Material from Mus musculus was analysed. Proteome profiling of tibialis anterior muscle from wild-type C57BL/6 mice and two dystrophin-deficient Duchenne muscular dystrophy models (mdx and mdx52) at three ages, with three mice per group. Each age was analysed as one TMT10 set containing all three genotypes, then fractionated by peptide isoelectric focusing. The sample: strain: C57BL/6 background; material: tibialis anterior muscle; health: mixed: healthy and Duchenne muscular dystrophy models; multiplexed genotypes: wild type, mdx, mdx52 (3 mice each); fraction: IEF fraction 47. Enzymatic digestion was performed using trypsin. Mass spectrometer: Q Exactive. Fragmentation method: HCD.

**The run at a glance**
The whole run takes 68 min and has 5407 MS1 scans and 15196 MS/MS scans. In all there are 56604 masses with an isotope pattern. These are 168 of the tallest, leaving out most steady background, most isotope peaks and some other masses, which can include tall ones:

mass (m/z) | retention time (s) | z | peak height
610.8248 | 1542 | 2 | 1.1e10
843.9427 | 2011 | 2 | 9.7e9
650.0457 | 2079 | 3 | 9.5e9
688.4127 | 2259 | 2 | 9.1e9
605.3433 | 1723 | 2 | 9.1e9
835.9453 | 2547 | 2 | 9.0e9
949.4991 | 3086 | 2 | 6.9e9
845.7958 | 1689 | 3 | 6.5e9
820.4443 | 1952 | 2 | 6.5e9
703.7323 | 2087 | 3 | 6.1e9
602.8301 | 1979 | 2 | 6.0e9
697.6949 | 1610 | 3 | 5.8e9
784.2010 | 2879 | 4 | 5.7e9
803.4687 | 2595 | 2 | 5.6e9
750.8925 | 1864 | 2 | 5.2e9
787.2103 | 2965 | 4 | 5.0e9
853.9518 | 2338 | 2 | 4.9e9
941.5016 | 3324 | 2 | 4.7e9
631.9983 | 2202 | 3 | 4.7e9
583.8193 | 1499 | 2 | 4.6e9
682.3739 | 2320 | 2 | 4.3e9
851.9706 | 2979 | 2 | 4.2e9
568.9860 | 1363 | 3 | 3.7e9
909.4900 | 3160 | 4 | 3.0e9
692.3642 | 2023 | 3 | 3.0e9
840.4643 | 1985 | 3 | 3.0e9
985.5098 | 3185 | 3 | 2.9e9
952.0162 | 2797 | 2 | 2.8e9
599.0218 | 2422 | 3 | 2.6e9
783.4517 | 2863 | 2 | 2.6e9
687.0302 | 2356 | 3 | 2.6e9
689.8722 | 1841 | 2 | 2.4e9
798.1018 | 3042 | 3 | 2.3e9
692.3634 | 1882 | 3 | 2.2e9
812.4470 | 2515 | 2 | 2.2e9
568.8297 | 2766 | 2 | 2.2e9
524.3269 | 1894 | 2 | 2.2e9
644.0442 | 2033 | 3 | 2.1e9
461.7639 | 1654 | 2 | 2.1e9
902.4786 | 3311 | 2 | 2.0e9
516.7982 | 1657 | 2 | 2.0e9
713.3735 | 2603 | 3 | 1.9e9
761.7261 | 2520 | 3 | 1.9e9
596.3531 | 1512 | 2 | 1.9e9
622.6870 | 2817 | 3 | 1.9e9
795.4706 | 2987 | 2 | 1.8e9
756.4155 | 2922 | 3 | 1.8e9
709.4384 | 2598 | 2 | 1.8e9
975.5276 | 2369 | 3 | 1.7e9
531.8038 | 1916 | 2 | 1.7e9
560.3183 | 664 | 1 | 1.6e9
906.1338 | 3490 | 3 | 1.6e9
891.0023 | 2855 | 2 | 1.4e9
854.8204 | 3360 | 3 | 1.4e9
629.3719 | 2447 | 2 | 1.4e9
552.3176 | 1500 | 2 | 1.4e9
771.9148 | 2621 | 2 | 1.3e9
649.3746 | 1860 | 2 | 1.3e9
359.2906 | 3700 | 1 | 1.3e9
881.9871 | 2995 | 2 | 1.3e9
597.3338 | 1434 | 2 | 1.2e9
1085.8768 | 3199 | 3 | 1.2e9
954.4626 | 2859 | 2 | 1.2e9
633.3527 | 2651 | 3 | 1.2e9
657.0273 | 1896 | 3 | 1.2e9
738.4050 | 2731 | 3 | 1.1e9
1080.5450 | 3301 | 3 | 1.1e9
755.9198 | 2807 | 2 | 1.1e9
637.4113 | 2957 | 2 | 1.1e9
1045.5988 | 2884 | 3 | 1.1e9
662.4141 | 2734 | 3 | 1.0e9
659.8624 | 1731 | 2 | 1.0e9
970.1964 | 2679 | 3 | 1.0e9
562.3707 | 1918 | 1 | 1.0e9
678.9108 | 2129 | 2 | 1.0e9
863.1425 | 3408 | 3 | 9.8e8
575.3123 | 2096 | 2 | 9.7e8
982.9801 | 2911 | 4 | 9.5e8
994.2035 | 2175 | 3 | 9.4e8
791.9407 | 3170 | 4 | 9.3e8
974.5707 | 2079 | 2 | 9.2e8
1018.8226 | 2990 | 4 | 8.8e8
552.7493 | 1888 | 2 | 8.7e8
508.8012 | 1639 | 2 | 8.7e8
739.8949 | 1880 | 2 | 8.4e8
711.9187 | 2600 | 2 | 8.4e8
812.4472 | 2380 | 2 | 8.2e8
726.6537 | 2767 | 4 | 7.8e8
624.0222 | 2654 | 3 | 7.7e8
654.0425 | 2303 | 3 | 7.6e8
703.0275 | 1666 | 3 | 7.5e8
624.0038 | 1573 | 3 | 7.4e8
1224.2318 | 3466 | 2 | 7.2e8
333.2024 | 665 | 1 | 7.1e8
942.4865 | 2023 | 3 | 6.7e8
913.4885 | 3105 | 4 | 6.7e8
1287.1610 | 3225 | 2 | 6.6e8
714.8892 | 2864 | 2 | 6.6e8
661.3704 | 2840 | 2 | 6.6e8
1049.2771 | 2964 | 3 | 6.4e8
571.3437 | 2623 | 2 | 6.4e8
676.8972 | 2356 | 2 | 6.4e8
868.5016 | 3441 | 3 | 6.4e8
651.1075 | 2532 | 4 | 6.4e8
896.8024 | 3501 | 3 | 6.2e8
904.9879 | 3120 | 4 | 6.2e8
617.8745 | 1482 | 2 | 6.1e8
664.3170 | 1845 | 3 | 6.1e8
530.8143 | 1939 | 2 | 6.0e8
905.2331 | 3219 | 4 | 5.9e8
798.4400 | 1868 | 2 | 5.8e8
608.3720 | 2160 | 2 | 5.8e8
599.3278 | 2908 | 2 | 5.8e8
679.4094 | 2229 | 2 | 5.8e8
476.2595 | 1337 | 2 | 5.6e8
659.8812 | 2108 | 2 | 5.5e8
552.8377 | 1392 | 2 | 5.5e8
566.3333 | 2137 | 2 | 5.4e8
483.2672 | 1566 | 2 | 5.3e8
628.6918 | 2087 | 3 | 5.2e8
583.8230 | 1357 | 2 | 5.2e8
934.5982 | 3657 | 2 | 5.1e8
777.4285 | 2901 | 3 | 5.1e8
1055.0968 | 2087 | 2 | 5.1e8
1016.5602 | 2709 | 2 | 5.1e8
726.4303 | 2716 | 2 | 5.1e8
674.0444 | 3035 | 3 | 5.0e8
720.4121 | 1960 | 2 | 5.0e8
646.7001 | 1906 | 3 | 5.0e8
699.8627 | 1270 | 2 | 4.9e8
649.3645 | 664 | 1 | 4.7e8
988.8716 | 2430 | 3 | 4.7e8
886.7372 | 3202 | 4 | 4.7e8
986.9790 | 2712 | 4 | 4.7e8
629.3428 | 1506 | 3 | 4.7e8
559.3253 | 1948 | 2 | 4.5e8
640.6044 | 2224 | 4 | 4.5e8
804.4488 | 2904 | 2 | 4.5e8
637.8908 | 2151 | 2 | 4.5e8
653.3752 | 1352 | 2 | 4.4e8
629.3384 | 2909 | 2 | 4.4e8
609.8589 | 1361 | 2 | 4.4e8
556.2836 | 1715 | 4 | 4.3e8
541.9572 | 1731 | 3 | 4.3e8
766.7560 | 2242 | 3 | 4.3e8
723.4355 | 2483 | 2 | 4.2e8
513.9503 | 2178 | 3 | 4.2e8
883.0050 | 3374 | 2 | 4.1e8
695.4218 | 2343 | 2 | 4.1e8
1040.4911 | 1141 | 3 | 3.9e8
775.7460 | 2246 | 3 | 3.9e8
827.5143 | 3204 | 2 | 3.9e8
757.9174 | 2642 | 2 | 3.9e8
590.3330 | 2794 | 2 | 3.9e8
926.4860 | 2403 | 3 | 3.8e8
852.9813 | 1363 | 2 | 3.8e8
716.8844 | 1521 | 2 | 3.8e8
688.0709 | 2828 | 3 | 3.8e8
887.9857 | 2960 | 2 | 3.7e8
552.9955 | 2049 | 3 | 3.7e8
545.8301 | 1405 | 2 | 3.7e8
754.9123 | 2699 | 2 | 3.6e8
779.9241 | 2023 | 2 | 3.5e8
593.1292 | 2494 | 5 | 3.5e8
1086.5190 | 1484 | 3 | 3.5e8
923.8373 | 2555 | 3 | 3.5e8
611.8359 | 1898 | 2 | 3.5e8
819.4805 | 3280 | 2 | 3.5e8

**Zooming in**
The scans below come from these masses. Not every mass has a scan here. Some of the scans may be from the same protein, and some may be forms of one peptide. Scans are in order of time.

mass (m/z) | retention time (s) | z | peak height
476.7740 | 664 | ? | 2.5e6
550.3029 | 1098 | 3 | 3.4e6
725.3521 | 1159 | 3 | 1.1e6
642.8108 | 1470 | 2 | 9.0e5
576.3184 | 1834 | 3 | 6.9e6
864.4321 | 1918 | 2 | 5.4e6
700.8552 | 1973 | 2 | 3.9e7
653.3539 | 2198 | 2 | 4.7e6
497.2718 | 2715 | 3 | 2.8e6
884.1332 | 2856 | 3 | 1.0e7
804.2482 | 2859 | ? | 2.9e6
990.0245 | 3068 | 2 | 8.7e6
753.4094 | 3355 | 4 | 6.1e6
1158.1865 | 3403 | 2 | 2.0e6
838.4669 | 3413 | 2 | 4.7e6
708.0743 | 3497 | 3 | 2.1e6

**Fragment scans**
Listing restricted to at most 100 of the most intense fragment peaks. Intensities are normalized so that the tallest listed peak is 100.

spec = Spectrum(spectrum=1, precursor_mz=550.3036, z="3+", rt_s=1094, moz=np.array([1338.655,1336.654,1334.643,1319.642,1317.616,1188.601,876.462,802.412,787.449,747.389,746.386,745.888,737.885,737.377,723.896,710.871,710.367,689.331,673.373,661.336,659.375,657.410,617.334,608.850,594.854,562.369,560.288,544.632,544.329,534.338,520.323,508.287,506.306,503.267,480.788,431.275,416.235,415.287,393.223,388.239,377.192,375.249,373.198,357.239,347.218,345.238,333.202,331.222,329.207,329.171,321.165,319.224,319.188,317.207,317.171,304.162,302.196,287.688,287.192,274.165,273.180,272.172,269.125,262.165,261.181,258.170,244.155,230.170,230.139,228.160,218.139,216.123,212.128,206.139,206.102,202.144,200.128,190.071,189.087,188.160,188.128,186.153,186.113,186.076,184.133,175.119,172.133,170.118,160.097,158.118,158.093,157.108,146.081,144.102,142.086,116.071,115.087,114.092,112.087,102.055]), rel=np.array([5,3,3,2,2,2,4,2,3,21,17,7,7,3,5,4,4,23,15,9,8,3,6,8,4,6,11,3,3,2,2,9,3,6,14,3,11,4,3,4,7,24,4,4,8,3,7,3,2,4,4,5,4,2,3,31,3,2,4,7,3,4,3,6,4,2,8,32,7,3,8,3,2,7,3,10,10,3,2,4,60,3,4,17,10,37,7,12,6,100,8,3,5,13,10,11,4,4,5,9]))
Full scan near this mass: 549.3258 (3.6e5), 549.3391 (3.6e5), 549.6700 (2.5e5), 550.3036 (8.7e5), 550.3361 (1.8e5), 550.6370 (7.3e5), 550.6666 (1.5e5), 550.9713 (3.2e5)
Peak annotations:
- y1, 175.119
- y2, 304.162
- y6(2+), 480.788
- y9(2+), 617.334
- b1, 287.192
- b2, 416.235
- b3, 503.267
- b4, 560.288
- b5, 689.331
- b6, 802.412
- b8(2+), 608.850
- b9(2+), 673.373
- y1-H2O, 157.108
- y1-NH3, 158.093
- a2, 388.239
- a5, 661.336
- parent-NH3(3+), 544.632
- int GK[TMT6plex]E, 544.329
- int ELGK[TMT6plex], 657.410
- imm E, 102.055
- imm R-NH3, 112.087
- cleaved tag, 230.170
Leading candidate: [TMT6plex]-GESGELGK[TMT6plex]EER, probability 0.99

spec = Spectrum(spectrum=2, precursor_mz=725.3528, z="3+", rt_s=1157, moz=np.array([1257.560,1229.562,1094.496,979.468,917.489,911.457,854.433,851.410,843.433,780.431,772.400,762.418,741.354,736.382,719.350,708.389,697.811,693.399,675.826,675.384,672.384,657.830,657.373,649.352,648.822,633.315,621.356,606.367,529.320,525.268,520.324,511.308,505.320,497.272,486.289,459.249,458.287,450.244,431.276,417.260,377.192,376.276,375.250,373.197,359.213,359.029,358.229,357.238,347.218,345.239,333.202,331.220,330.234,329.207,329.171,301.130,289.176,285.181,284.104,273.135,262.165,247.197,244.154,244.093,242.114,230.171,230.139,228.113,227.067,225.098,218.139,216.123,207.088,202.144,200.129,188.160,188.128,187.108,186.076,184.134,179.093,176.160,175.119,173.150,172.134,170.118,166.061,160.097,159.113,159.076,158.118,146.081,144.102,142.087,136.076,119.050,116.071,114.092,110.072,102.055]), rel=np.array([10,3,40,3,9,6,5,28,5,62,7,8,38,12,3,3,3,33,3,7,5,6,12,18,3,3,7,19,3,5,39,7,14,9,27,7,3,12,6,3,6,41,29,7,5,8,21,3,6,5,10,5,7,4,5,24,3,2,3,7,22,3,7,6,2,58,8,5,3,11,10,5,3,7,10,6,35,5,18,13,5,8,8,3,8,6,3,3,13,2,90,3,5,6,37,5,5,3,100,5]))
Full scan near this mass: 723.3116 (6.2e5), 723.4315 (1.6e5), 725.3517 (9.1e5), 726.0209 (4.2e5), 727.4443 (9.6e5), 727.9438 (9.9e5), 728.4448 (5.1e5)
Peak annotations:
- y1, 376.276
- y2, 505.320
- y3, 606.367
- y4, 693.399
- y5, 780.431
- y6, 917.489
- y6(2+), 459.249
- b1, 358.229
- b2, 486.289
- b3, 649.352
- b4, 736.382
- b5, 851.410
- b6, 979.468
- b7, 1094.496
- b8, 1257.560
- b9(2+), 697.811
- y2-H2O(2+), 244.154
- y4-H2O, 675.384
- y5-H2O, 762.418
- y6-H2O(2+), 450.244
- a1, 330.234
- a3, 621.356
- a4, 708.389
- a8, 1229.562
- parent-H2O(3+), 719.350
- int HS-H2O, 207.088
- int HS, 225.098
- int DQ, 244.093
- int YH-CO, 273.135
- int YH, 301.130
- imm E, 102.055
- imm H, 110.072
- imm Y, 136.076
- cleaved tag, 230.171
Leading candidate: [TMT6plex]-QQYSDQDYHSSTEK[TMT6plex], probability 0.99

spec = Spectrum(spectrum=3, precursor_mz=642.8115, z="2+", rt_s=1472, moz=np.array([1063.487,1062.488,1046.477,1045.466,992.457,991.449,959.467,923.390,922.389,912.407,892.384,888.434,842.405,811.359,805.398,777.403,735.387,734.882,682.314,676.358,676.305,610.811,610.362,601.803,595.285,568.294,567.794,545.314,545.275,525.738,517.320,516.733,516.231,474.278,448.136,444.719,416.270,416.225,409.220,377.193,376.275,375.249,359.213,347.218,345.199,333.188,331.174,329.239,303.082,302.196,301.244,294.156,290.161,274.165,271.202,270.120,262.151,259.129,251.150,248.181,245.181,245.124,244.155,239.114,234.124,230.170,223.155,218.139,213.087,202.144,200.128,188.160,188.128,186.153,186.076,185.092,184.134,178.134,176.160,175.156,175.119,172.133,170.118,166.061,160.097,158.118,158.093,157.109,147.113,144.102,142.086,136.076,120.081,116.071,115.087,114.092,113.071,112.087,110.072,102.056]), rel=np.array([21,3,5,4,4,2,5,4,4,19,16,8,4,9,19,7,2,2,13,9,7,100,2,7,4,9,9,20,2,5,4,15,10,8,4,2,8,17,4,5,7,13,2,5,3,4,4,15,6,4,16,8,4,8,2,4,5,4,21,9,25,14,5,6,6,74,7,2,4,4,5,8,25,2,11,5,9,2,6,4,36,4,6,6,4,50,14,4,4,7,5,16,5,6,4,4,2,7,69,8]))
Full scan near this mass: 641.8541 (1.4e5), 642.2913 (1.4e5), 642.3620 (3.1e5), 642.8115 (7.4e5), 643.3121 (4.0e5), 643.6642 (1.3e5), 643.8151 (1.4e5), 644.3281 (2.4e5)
Peak annotations:
- y1, 175.119
- y2, 262.151
- y3, 333.188
- b1, 329.239
- b2, 416.270
- b3, 545.314
- b4, 676.358
- b5, 805.398
- y1-H2O, 157.109
- y1-NH3, 158.093
- y2-NH3, 245.124
- y4-CH4SO, 416.225
- y6-CH4SO, 676.305
- y8-CH4SO, 892.384
- b6-CH4SO, 888.434
- b7-CH4SO, 959.467
- a1, 301.244
- a3, 517.320
- a5, 777.403
- parent-CH4SO(2+), 610.811
- imm E, 102.056
- imm R-NH3, 112.087
- cleaved tag, 230.170
Leading candidate: [TMT6plex]-VSEMEM[Oxidation]ASR, probability 0.99

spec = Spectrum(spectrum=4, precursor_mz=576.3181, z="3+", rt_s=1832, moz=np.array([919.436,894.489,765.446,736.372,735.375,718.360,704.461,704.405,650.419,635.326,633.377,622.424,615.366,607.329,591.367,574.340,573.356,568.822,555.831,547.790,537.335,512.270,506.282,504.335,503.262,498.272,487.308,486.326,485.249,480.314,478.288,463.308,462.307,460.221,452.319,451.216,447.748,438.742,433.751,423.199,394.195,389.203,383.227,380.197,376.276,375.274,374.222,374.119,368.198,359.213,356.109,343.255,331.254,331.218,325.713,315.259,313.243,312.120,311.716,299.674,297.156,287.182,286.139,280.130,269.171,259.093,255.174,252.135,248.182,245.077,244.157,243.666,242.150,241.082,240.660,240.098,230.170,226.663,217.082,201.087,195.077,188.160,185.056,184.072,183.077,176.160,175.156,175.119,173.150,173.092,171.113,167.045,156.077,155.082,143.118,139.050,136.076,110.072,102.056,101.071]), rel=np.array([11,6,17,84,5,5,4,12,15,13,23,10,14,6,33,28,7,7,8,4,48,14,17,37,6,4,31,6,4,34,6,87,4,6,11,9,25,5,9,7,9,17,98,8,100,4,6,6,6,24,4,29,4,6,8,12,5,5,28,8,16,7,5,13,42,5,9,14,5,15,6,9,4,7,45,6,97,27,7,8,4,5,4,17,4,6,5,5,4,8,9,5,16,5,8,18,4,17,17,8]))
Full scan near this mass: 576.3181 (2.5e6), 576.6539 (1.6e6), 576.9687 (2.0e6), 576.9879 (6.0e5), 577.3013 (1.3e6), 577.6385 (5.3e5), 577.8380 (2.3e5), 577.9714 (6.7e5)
Peak annotations:
- y1, 376.276
- y2, 504.335
- y3, 633.377
- b1, 343.255
- b2, 480.314
- b2(2+), 240.660
- b3, 537.335
- b3(2+), 269.171
- b4, 650.419
- b4(2+), 325.713
- b5, 765.446
- b5(2+), 383.227
- b6, 894.489
- b6(2+), 447.748
- b7(2+), 512.270
- b8(2+), 547.790
- y2-H2O, 486.326
- y2-NH3, 487.308
- y2-NH3(2+), 244.157
- y3-H2O, 615.366
- b2-H2O, 462.307
- b5-H2O(2+), 374.222
- b6-H2O(2+), 438.742
- b7-H2O(2+), 503.262
- a1, 315.259
- a2, 452.319
- a4, 622.424
- int GL-CO, 143.118
- int GL, 171.113
- int EA-CO, 173.092
- int EA-H2O, 183.077
- int EA, 201.087
- int DE-CO, 217.082
- int EE-H2O, 241.082
- int DE, 245.077
- int EE, 259.093
- int GLD, 286.139
- int DEE-H2O, 356.109
- int DEE, 374.119
- int HGLD, 423.199
- imm Q, 101.071
- imm E, 102.056
- imm H, 110.072
- cleaved tag, 230.170
Leading candidate: [TMT6plex]-LHGLDEEAEQK[TMT6plex], probability 0.99

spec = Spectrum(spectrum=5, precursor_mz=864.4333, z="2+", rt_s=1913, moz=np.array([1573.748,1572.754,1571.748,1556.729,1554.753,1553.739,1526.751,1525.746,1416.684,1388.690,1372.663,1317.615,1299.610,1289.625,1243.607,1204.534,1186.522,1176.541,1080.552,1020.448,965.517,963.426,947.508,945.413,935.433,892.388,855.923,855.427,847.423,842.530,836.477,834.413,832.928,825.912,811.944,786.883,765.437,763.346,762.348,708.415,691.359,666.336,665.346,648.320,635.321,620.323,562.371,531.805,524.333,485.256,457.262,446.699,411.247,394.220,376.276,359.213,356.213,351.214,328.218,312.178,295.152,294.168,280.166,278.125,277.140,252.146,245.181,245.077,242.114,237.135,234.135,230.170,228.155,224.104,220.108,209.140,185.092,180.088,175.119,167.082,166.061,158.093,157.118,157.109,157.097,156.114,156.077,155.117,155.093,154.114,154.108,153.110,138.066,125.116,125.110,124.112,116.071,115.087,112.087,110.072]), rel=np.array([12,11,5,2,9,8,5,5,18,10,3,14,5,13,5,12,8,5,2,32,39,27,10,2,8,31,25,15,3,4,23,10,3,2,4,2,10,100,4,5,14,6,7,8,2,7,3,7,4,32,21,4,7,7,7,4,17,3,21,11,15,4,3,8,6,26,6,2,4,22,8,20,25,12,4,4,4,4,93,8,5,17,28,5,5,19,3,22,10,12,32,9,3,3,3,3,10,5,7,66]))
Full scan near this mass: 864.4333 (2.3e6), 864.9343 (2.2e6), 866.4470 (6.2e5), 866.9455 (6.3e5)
Peak annotations:
- y1, 175.119
- y2, 312.178
- y3, 411.247
- y4, 524.333
- y6, 708.415
- y7, 765.437
- b6, 963.426
- b7, 1020.448
- b9, 1204.534
- b10, 1317.615
- b11, 1416.684
- b12, 1553.739
- y1-H2O, 157.109
- y1-NH3, 158.093
- y2-H2O, 294.168
- y2-NH3, 295.152
- y3-NH3, 394.220
- b6-H2O, 945.413
- b9-H2O, 1186.522
- b10-H2O, 1299.610
- a6, 935.433
- a9, 1176.541
- a10, 1289.625
- a11, 1388.690
- a12, 1525.746
- parent-H2O(2+), 855.427
- parent-NH3(2+), 855.923
- int SGP-H2O, 224.104
- int SGP, 242.114
- imm H, 110.072
- imm R-NH3, 112.087
- cleaved tag, 230.170
- a12 M+1, 1526.751
- b12 M+1, 1554.753
Leading candidate: [TMT6plex]-QEYD[Dehydrated]ESGPSIVHR, probability 0.55; else [TMT6plex]-QEYDES[Dehydrated]GPSIVHR, probability 0.15; else [TMT6plex]-QE[Dehydrated]YDESGPSIVHR, probability 0.10; else [TMT6plex]-QEYDE[Dehydrated]SGPSIVHR, probability 0.10
These differ only in where the modification sits.

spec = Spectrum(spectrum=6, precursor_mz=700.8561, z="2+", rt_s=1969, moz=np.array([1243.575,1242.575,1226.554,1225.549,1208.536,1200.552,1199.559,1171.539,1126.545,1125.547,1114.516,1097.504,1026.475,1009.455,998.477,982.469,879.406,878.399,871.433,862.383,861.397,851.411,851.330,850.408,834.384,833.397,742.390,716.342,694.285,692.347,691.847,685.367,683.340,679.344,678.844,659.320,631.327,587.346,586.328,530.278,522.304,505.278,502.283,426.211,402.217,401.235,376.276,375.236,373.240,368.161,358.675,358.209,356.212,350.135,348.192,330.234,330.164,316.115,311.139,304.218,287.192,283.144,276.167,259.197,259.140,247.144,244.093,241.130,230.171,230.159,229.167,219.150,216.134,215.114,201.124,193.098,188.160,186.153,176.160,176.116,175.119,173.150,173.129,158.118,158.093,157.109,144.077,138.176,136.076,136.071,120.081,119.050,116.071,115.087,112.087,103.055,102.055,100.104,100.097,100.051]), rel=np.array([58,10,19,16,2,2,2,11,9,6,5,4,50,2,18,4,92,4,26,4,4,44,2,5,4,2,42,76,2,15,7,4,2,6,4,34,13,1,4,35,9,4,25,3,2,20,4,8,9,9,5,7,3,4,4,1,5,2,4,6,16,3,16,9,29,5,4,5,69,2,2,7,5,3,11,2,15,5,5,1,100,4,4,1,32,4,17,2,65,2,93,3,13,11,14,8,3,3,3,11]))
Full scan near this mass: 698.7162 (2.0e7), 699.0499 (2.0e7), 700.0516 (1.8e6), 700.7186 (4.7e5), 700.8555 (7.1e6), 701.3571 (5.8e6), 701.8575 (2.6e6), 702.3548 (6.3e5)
Peak annotations:
- y1, 175.119
- y2, 276.167
- y3, 375.236
- y4, 522.304
- y5, 685.367
- y6, 742.390
- y7, 871.433
- y9, 1114.516
- b1, 287.192
- b2, 401.235
- b3, 530.278
- b4, 659.320
- b5, 716.342
- b6, 879.406
- b7, 1026.475
- b8, 1125.547
- y1-H2O, 157.109
- y1-NH3, 158.093
- y2-NH3, 259.140
- y3-NH3, 358.209
- y4-NH3, 505.278
- y8-H2O, 982.469
- b6-H2O, 861.397
- b6-NH3, 862.383
- b7-NH3, 1009.455
- a1, 259.197
- a2, 373.240
- a3, 502.283
- a4, 631.327
- a6, 851.411
- a7, 998.477
- parent-H2O(2+), 691.847
- parent-NH3(2+), 692.347
- int VT-CO, 173.129
- int VT, 201.124
- int FV-CO, 219.150
- int NE, 244.093
- int FV, 247.144
- int YF-CO, 283.144
- int YF, 311.139
- int EEG, 316.115
- int FVT, 348.192
- int EGY, 350.135
- int GYF, 368.161
- imm E, 102.055
- imm R-NH3, 112.087
- imm F, 120.081
- imm Y, 136.076
- cleaved tag, 230.171
Leading candidate: [TMT6plex]-GNEEGYFVTR, probability 0.99

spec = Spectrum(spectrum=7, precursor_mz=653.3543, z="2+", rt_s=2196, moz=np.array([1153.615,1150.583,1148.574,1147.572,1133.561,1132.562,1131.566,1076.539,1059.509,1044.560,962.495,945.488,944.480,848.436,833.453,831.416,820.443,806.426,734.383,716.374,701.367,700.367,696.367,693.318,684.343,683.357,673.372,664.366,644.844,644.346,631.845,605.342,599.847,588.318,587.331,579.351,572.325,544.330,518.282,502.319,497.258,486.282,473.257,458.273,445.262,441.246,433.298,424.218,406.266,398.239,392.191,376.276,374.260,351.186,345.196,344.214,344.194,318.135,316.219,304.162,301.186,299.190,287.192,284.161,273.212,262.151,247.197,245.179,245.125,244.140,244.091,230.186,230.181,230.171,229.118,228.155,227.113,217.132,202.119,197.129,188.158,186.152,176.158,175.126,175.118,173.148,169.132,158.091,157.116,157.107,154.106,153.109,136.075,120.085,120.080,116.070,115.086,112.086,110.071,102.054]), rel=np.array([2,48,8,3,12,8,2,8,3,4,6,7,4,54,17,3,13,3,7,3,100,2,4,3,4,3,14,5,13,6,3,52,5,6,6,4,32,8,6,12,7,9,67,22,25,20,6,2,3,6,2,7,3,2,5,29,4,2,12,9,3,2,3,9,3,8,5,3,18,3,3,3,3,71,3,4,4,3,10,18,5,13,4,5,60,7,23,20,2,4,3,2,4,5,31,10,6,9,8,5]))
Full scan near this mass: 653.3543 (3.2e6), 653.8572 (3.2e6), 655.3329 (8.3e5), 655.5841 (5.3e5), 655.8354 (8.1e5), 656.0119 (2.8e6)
Peak annotations:
- y1, 175.118
- y2, 262.151
- y4, 458.273
- y5, 605.342
- y6, 734.383
- y7, 833.453
- y8, 962.495
- b1, 344.214
- b2, 473.257
- b3, 572.325
- b4, 701.367
- b5, 848.436
- b6, 945.488
- b7, 1044.560
- y1-H2O, 157.107
- y1-NH3, 158.091
- y2-H2O, 244.140
- y2-NH3, 245.125
- y3-NH3, 344.194
- y4-NH3, 441.246
- y5-H2O, 587.331
- y5-NH3, 588.318
- y6-H2O, 716.374
- y8-H2O, 944.480
- b4-H2O, 683.357
- b4-NH3, 684.343
- b5-NH3, 831.416
- a1, 316.219
- a2, 445.262
- a3, 544.330
- a4, 673.372
- a5, 820.443
- parent-H2O(2+), 644.346
- parent-NH3(2+), 644.844
- int PV-CO, 169.132
- int PV, 197.129
- int EV, 229.118
- int PVS, 284.161
- imm E, 102.054
- imm R-NH3, 112.086
- imm F, 120.080
- cleaved tag, 230.171
Leading candidate: [TMT6plex]-NEVEFPVSR, probability 0.99

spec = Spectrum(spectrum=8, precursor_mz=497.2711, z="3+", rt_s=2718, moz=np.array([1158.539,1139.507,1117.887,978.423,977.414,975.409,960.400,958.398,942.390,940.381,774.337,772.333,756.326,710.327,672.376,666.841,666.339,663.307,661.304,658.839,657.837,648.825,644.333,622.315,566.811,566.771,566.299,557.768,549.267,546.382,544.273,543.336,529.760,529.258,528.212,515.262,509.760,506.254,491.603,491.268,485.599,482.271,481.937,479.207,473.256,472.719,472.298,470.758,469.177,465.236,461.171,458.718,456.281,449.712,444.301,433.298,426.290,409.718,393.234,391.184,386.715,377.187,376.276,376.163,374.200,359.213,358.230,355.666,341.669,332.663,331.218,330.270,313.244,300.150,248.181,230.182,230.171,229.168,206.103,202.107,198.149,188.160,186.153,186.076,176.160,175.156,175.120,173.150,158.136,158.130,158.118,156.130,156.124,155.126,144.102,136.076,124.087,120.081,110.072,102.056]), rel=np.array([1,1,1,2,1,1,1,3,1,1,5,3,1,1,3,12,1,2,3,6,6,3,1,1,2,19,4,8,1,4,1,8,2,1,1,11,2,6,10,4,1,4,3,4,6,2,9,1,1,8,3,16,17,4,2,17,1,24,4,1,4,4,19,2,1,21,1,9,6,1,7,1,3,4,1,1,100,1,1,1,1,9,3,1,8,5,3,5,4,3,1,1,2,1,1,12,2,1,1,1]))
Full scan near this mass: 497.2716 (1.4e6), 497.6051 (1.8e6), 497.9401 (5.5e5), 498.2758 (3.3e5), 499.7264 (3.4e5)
Peak annotations: no ion series assigned
Leading candidate: none found

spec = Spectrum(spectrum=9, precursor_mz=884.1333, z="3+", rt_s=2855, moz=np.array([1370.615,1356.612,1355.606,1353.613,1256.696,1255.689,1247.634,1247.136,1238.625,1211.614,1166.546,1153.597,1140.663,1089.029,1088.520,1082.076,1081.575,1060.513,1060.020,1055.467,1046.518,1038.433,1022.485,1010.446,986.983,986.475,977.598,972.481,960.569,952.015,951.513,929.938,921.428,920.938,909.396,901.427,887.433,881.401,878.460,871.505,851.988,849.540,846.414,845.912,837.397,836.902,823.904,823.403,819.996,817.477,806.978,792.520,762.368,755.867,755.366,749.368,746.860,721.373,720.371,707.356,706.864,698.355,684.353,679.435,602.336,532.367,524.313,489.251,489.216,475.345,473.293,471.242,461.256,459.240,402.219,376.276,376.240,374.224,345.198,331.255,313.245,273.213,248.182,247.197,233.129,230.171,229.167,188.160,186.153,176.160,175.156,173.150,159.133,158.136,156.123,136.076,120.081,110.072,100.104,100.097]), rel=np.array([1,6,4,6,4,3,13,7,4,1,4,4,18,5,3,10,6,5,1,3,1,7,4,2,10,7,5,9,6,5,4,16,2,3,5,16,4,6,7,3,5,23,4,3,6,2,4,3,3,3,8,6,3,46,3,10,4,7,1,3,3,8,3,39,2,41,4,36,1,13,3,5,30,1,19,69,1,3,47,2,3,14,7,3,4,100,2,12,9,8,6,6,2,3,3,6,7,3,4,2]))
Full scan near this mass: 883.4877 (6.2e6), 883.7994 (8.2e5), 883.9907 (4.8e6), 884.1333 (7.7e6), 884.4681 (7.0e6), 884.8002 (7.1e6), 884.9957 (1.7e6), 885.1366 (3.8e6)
Peak annotations:
- y1, 376.276
- y2, 475.345
- y3, 532.367
- y4, 679.435
- y5, 792.520
- y6, 849.540
- y7, 977.598
- y8, 1140.663
- y9, 1255.689
- y10(2+), 806.978
- y11(2+), 871.505
- y12(2+), 951.513
- y14(2+), 1081.575
- y16(2+), 1153.597
- b1, 345.198
- b2, 402.219
- b3, 489.251
- b5, 749.368
- b6, 909.396
- b7, 1038.433
- b8(2+), 698.355
- b9(2+), 755.867
- b10(2+), 837.397
- b11(2+), 901.427
- b12(2+), 929.938
- b13(2+), 986.475
- b14(2+), 1060.020
- b15(2+), 1088.520
- y7-NH3, 960.569
- b3-H2O, 471.242
- b9-H2O(2+), 746.860
- b12-H2O(2+), 920.938
- b12-NH3(2+), 921.428
- a2, 374.224
- a3, 461.256
- a5, 721.373
- a6, 881.401
- a7, 1010.446
- parent-NH3(3+), 878.460
- int K[TMT6plex]D, 473.293
- int EK[TMT6plex]D, 602.336
- int C[Carbamidomethyl]EK[TMT6plex]D, 762.368
- int PYC[Carbamidomethyl]EK[TMT6plex]D, 1022.485
- imm F, 120.081
- imm Y, 136.076
- cleaved tag, 230.171
- y12(2+) M+1, 952.015
- b13(2+) M+1, 986.983
- y14(2+) M+1, 1082.076
- b15(2+) M+1, 1089.029
- y9 M+1, 1256.696
Leading candidate: [TMT6plex]-DGSPYC[Carbamidomethyl]EK[TMT6plex]DYQGLFGVK[TMT6plex], probability 0.99

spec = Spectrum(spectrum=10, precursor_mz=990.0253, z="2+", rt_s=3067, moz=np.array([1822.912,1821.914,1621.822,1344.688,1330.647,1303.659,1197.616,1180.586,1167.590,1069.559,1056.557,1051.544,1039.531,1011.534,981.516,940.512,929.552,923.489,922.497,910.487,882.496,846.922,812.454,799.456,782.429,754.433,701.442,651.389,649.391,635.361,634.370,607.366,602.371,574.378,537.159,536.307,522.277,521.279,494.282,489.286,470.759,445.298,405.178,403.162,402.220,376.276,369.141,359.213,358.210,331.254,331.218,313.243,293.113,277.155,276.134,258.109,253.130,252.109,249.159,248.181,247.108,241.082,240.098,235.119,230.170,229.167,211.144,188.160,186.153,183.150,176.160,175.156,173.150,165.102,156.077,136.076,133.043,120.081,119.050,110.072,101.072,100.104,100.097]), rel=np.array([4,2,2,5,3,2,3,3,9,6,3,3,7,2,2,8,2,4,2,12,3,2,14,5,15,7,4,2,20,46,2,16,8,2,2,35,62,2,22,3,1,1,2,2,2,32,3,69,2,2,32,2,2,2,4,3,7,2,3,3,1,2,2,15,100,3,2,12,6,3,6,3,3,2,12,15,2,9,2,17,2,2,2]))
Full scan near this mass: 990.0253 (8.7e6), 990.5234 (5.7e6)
Peak annotations:
- y1, 376.276
- y2, 536.307
- y3, 649.391
- y4, 812.454
- y5, 940.512
- y5(2+), 470.759
- y6, 1069.559
- y7, 1197.616
- y8, 1344.688
- b1, 359.213
- b2, 522.277
- b3, 635.361
- b4, 782.429
- b5, 910.487
- b6, 1039.531
- b7, 1167.590
- b8, 1330.647
- y5-NH3, 923.489
- y6-H2O, 1051.544
- y7-NH3, 1180.586
- a1, 331.218
- a2, 494.282
- a3, 607.366
- a4, 754.433
- a5, 882.496
- a6, 1011.534
- parent-NH3(2+), 981.516
- int QE-H2O, 240.098
- int YL-CO, 249.159
- int QE, 258.109
- int FQ, 276.134
- int YL, 277.155
- int FQE, 405.178
- imm Q, 101.072
- imm F, 120.081
- imm C(cam), 133.043
- imm Y, 136.076
- cleaved tag, 230.170
Leading candidate: [TMT6plex]-EYLFQEQYLC[Carbamidomethyl]K[TMT6plex], probability 0.99

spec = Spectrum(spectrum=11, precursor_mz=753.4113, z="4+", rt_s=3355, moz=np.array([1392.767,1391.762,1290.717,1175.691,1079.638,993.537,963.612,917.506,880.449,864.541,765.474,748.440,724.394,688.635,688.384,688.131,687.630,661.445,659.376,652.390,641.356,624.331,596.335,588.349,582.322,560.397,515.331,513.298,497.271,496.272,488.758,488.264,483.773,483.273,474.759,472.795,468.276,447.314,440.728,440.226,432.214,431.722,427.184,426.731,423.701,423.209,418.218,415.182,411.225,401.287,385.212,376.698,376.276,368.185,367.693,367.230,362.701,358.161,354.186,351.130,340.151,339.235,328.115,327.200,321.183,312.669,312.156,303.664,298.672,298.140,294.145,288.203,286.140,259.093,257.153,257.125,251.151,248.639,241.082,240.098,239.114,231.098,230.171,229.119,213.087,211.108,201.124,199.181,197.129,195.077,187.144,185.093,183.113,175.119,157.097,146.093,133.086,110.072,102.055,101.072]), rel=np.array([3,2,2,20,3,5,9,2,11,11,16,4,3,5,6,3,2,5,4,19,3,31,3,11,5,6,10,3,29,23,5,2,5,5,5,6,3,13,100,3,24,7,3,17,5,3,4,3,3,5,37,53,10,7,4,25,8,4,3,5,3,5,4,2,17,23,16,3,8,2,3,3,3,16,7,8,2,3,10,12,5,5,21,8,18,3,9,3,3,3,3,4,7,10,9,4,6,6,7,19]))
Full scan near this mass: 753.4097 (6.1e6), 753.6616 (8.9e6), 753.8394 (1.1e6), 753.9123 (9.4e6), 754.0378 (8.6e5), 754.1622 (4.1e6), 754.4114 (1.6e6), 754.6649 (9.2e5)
Peak annotations:
- y1, 175.119
- y2, 288.203
- y3, 401.287
- y4, 515.331
- y5, 652.390
- y6, 765.474
- y7, 864.541
- y8, 963.612
- y10, 1175.691
- y10(2+), 588.349
- y11, 1290.717
- b1, 367.230
- b2, 496.272
- b2(2+), 248.639
- b3, 624.331
- b3(2+), 312.669
- b4(2+), 376.698
- b5, 880.449
- b5(2+), 440.728
- b6, 993.537
- b6(2+), 497.271
- b8(2+), 582.322
- b3-H2O(2+), 303.664
- b4-H2O(2+), 367.693
- b4-NH3(2+), 368.185
- b5-H2O(2+), 431.722
- b5-NH3(2+), 432.214
- b6-H2O(2+), 488.264
- b6-NH3(2+), 488.758
- a1, 339.235
- a2, 468.276
- a3, 596.335
- int GV, 157.097
- int VT-H2O, 183.113
- int DP-CO, 185.093
- int VT, 201.124
- int VE-H2O, 211.108
- int DP, 213.087
- int VE, 229.119
- int EE-CO, 231.098
- int EE-H2O, 241.082
- int LH, 251.151
- int QQ, 257.125
- int EE, 259.093
- int GVE, 286.140
- int PDV, 312.156
- int DPD, 328.115
- int VEE-H2O, 340.151
- int VEE, 358.161
- int PDVV, 411.225
- int GVEE, 415.182
- int DPDV, 427.184
- imm Q, 101.072
- imm E, 102.055
- imm H, 110.072
- cleaved tag, 230.171
Leading candidate: [TMT6plex]-HEQQQLLGVEEVTDPDVVLHNLLR, probability 0.99

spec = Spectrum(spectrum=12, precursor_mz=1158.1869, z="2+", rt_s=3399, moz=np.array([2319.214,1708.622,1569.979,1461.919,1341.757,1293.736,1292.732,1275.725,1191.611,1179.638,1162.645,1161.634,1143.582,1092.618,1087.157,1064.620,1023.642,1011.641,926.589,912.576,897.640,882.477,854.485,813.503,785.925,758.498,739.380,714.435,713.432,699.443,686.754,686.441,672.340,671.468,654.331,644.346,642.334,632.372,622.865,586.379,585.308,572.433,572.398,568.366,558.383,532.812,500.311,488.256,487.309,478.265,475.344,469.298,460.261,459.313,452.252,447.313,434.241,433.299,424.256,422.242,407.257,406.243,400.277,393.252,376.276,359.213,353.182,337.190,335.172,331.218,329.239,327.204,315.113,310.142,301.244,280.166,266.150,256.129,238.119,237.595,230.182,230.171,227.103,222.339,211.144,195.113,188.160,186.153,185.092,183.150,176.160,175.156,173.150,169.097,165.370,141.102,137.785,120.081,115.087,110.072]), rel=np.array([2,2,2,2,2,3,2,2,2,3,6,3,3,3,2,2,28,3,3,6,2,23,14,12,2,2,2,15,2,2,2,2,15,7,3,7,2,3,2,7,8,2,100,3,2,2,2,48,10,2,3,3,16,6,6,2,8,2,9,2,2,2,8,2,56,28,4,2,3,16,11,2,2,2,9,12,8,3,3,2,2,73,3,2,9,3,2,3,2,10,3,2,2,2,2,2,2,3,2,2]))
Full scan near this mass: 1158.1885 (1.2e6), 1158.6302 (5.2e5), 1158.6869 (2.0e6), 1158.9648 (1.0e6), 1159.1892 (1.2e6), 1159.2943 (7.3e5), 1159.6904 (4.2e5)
Peak annotations:
- y1, 376.276
- y2, 475.344
- y3, 572.398
- y4, 671.468
- y5, 758.498
- y7, 926.589
- y8, 1023.642
- b1, 359.213
- b2, 488.256
- b3, 585.308
- b4, 672.340
- b6, 882.477
- b8, 1092.618
- b9, 1179.638
- b10, 1292.732
- b4-H2O, 654.331
- b9-H2O, 1161.634
- a1, 331.218
- a2, 460.261
- a4, 644.346
- a6, 854.485
- a8, 1064.620
- int PA-CO, 141.102
- int PA, 169.097
- int PL-CO, 183.150
- int PS, 185.092
- int PP, 195.113
- int PL, 211.144
- int EP, 227.103
- int PAS-H2O, 238.119
- int PAS, 256.129
- int PPA, 266.150
- int PPAS, 353.182
- int PPASV, 452.252
- cleaved tag, 230.171
- b10 M+1, 1293.736
Leading candidate: [TMT6plex]-EEPSPLPLSLPPASVPVK[TMT6plex], probability 0.99

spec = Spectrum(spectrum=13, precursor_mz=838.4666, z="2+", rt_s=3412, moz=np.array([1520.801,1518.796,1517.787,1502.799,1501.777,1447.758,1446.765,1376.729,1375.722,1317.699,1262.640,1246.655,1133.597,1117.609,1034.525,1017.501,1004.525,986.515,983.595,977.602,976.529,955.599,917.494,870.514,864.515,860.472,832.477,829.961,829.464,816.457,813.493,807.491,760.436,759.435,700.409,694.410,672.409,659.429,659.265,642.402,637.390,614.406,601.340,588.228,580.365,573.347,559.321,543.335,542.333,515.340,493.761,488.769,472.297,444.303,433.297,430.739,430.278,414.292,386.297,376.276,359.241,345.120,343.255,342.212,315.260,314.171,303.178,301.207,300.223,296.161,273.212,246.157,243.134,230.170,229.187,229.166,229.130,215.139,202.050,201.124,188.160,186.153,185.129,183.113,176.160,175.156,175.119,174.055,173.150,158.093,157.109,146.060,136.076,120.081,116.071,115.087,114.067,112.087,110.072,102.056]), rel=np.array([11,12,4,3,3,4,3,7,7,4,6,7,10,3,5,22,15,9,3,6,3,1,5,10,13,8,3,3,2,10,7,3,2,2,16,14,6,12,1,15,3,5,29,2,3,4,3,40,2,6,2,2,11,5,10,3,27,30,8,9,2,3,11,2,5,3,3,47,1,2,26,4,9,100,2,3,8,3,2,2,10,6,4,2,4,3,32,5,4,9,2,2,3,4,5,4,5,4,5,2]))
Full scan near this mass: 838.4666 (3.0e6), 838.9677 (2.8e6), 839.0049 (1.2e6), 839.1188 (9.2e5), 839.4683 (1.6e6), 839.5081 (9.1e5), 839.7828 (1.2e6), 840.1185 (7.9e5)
Peak annotations:
- y1, 175.119
- y2, 246.157
- y3, 359.241
- y4, 430.278
- y5, 559.321
- y6, 672.409
- y7, 759.435
- y8, 816.457
- y9, 1034.525
- y10, 1133.597
- y11, 1262.640
- y12, 1375.722
- b1, 301.207
- b2, 414.292
- b3, 543.335
- b4, 642.402
- b5, 860.472
- b6, 917.494
- b7, 1004.525
- b8, 1117.609
- b9, 1246.655
- b10, 1317.699
- y1-H2O, 157.109
- y1-NH3, 158.093
- y2-NH3, 229.130
- y3-NH3, 342.212
- y9-NH3, 1017.501
- b7-H2O, 986.515
- a1, 273.212
- a2, 386.297
- a3, 515.340
- a4, 614.406
- a5, 832.477
- a7, 976.529
- parent-H2O(2+), 829.464
- int SL-H2O, 183.113
- int AL, 185.129
- int SL, 201.124
- int LE-CO, 215.139
- int LE, 243.134
- int LEA-H2O, 296.161
- int LEA, 314.171
- imm E, 102.056
- imm R-NH3, 112.087
- cleaved tag, 230.170
- parent-H2O(2+) M+1, 829.961
- y12 M+1, 1376.729
Leading candidate: [TMT6plex]-ALEVW[Dioxidation]GSLEALAR, probability 0.90

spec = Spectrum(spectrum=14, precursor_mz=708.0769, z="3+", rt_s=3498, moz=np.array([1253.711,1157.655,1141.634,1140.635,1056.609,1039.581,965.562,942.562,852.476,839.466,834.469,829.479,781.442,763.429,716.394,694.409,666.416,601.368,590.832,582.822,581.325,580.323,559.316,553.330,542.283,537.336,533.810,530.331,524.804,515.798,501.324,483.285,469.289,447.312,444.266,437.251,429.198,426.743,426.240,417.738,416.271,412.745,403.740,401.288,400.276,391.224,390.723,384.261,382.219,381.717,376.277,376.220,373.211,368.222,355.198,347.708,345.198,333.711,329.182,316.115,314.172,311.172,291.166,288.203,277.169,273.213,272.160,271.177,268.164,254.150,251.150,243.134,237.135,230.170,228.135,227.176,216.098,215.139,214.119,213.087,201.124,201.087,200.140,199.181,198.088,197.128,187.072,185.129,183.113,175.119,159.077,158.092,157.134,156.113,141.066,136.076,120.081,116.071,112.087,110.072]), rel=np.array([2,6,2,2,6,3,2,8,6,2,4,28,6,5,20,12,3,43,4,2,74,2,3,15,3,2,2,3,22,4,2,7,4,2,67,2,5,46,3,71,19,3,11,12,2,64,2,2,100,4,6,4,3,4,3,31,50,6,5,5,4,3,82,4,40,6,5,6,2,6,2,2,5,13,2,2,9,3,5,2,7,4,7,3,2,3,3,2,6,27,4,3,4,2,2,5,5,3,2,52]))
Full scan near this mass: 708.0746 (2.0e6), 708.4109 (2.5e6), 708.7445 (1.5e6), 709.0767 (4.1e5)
Peak annotations:
- y1, 175.119
- y2, 288.203
- y3, 401.288
- y4, 530.331
- y5, 601.368
- y6, 716.394
- y7, 829.479
- y8, 942.562
- y9, 1056.609
- y10, 1157.655
- b1, 345.198
- b2, 444.266
- b3, 581.325
- b3(2+), 291.166
- b4, 694.409
- b4(2+), 347.708
- b5, 781.442
- b5(2+), 391.224
- b6, 852.476
- b6(2+), 426.743
- b7, 965.562
- b7(2+), 483.285
- b8(2+), 533.810
- b9(2+), 590.832
- y1-NH3, 158.092
- y2-NH3, 271.177
- y3-NH3, 384.261
- y9-NH3, 1039.581
- y10-NH3, 1140.635
- y11-NH3, 1253.711
- b5-H2O, 763.429
- b5-H2O(2+), 382.219
- b6-H2O, 834.469
- b6-H2O(2+), 417.738
- b8-H2O(2+), 524.804
- a2, 416.271
- a3, 553.330
- a4, 666.416
- int SA-H2O, 141.066
- int AL-CO, 157.134
- int SA, 159.077
- int LS-H2O, 183.113
- int AL, 185.129
- int DA, 187.072
- int LT-H2O, 197.128
- int TN-H2O, 198.088
- int IL-CO, 199.181
- int NI-CO, 200.140
- int AE, 201.087
- int LS, 201.124
- int LT, 215.139
- int TN, 216.098
- int IL, 227.176
- int NI, 228.135
- int VH, 237.135
- int EL, 243.134
- int HL, 251.150
- int LSA-H2O, 254.150
- int LSA, 272.160
- int LTN-H2O, 311.172
- int AEL, 314.172
- int DAE, 316.115
- int LTN, 329.182
- int SALT, 373.211
- int LDAE, 429.198
- int VHLS, 437.251
- imm H, 110.072
- imm R-NH3, 112.087
- cleaved tag, 230.170
- y10-NH3 M+1, 1141.634
Leading candidate: [TMT6plex]-DVHLSALTNILDAELIR, probability 0.99

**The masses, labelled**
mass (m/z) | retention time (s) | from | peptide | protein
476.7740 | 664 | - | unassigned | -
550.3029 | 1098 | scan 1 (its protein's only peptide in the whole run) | [TMT6plex]-GESGELGK[TMT6plex]EER | Kif1b (rests on one peptide)
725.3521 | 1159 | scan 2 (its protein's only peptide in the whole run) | [TMT6plex]-QQYSDQDYHSSTEK[TMT6plex] | Tjp2 (rests on one peptide)
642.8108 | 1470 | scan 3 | [TMT6plex]-VSEMEM[Oxidation]ASR | Fbln2
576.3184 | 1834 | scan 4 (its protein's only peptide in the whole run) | [TMT6plex]-LHGLDEEAEQK[TMT6plex] | Mcm4 (rests on one peptide)
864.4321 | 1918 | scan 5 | [TMT6plex]-QEYD[Dehydrated]ESGPSIVHR (site uncertain) | Actg1 (or a close relative)
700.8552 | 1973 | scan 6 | [TMT6plex]-GNEEGYFVTR | Fbln2
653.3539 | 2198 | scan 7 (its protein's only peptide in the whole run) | [TMT6plex]-NEVEFPVSR | Col6a5 (rests on one peptide)
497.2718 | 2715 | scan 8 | unassigned | -
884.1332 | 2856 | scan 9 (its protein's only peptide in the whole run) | [TMT6plex]-DGSPYC[Carbamidomethyl]EK[TMT6plex]DYQGLFGVK[TMT6plex] | Ablim1 (rests on one peptide)
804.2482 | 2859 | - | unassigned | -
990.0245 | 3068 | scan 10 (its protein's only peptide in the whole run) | [TMT6plex]-EYLFQEQYLC[Carbamidomethyl]K[TMT6plex] | Eefsec (rests on one peptide)
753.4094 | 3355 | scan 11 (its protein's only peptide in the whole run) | [TMT6plex]-HEQQQLLGVEEVTDPDVVLHNLLR | Vcpip1 (rests on one peptide)
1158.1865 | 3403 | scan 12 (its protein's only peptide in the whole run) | [TMT6plex]-EEPSPLPLSLPPASVPVK[TMT6plex] | Sorbs2 (rests on one peptide)
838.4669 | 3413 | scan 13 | [TMT6plex]-ALEVW[Dioxidation]GSLEALAR | Slc30a9
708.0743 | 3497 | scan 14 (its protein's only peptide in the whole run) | [TMT6plex]-DVHLSALTNILDAELIR | Serpine1 (rests on one peptide)

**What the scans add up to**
- Scans 3 and 6: 2 peptides of Fibulin-2 (Fbln2, P37889). These scans cover residues 567-575 and 1161-1170 of its 1221 residues.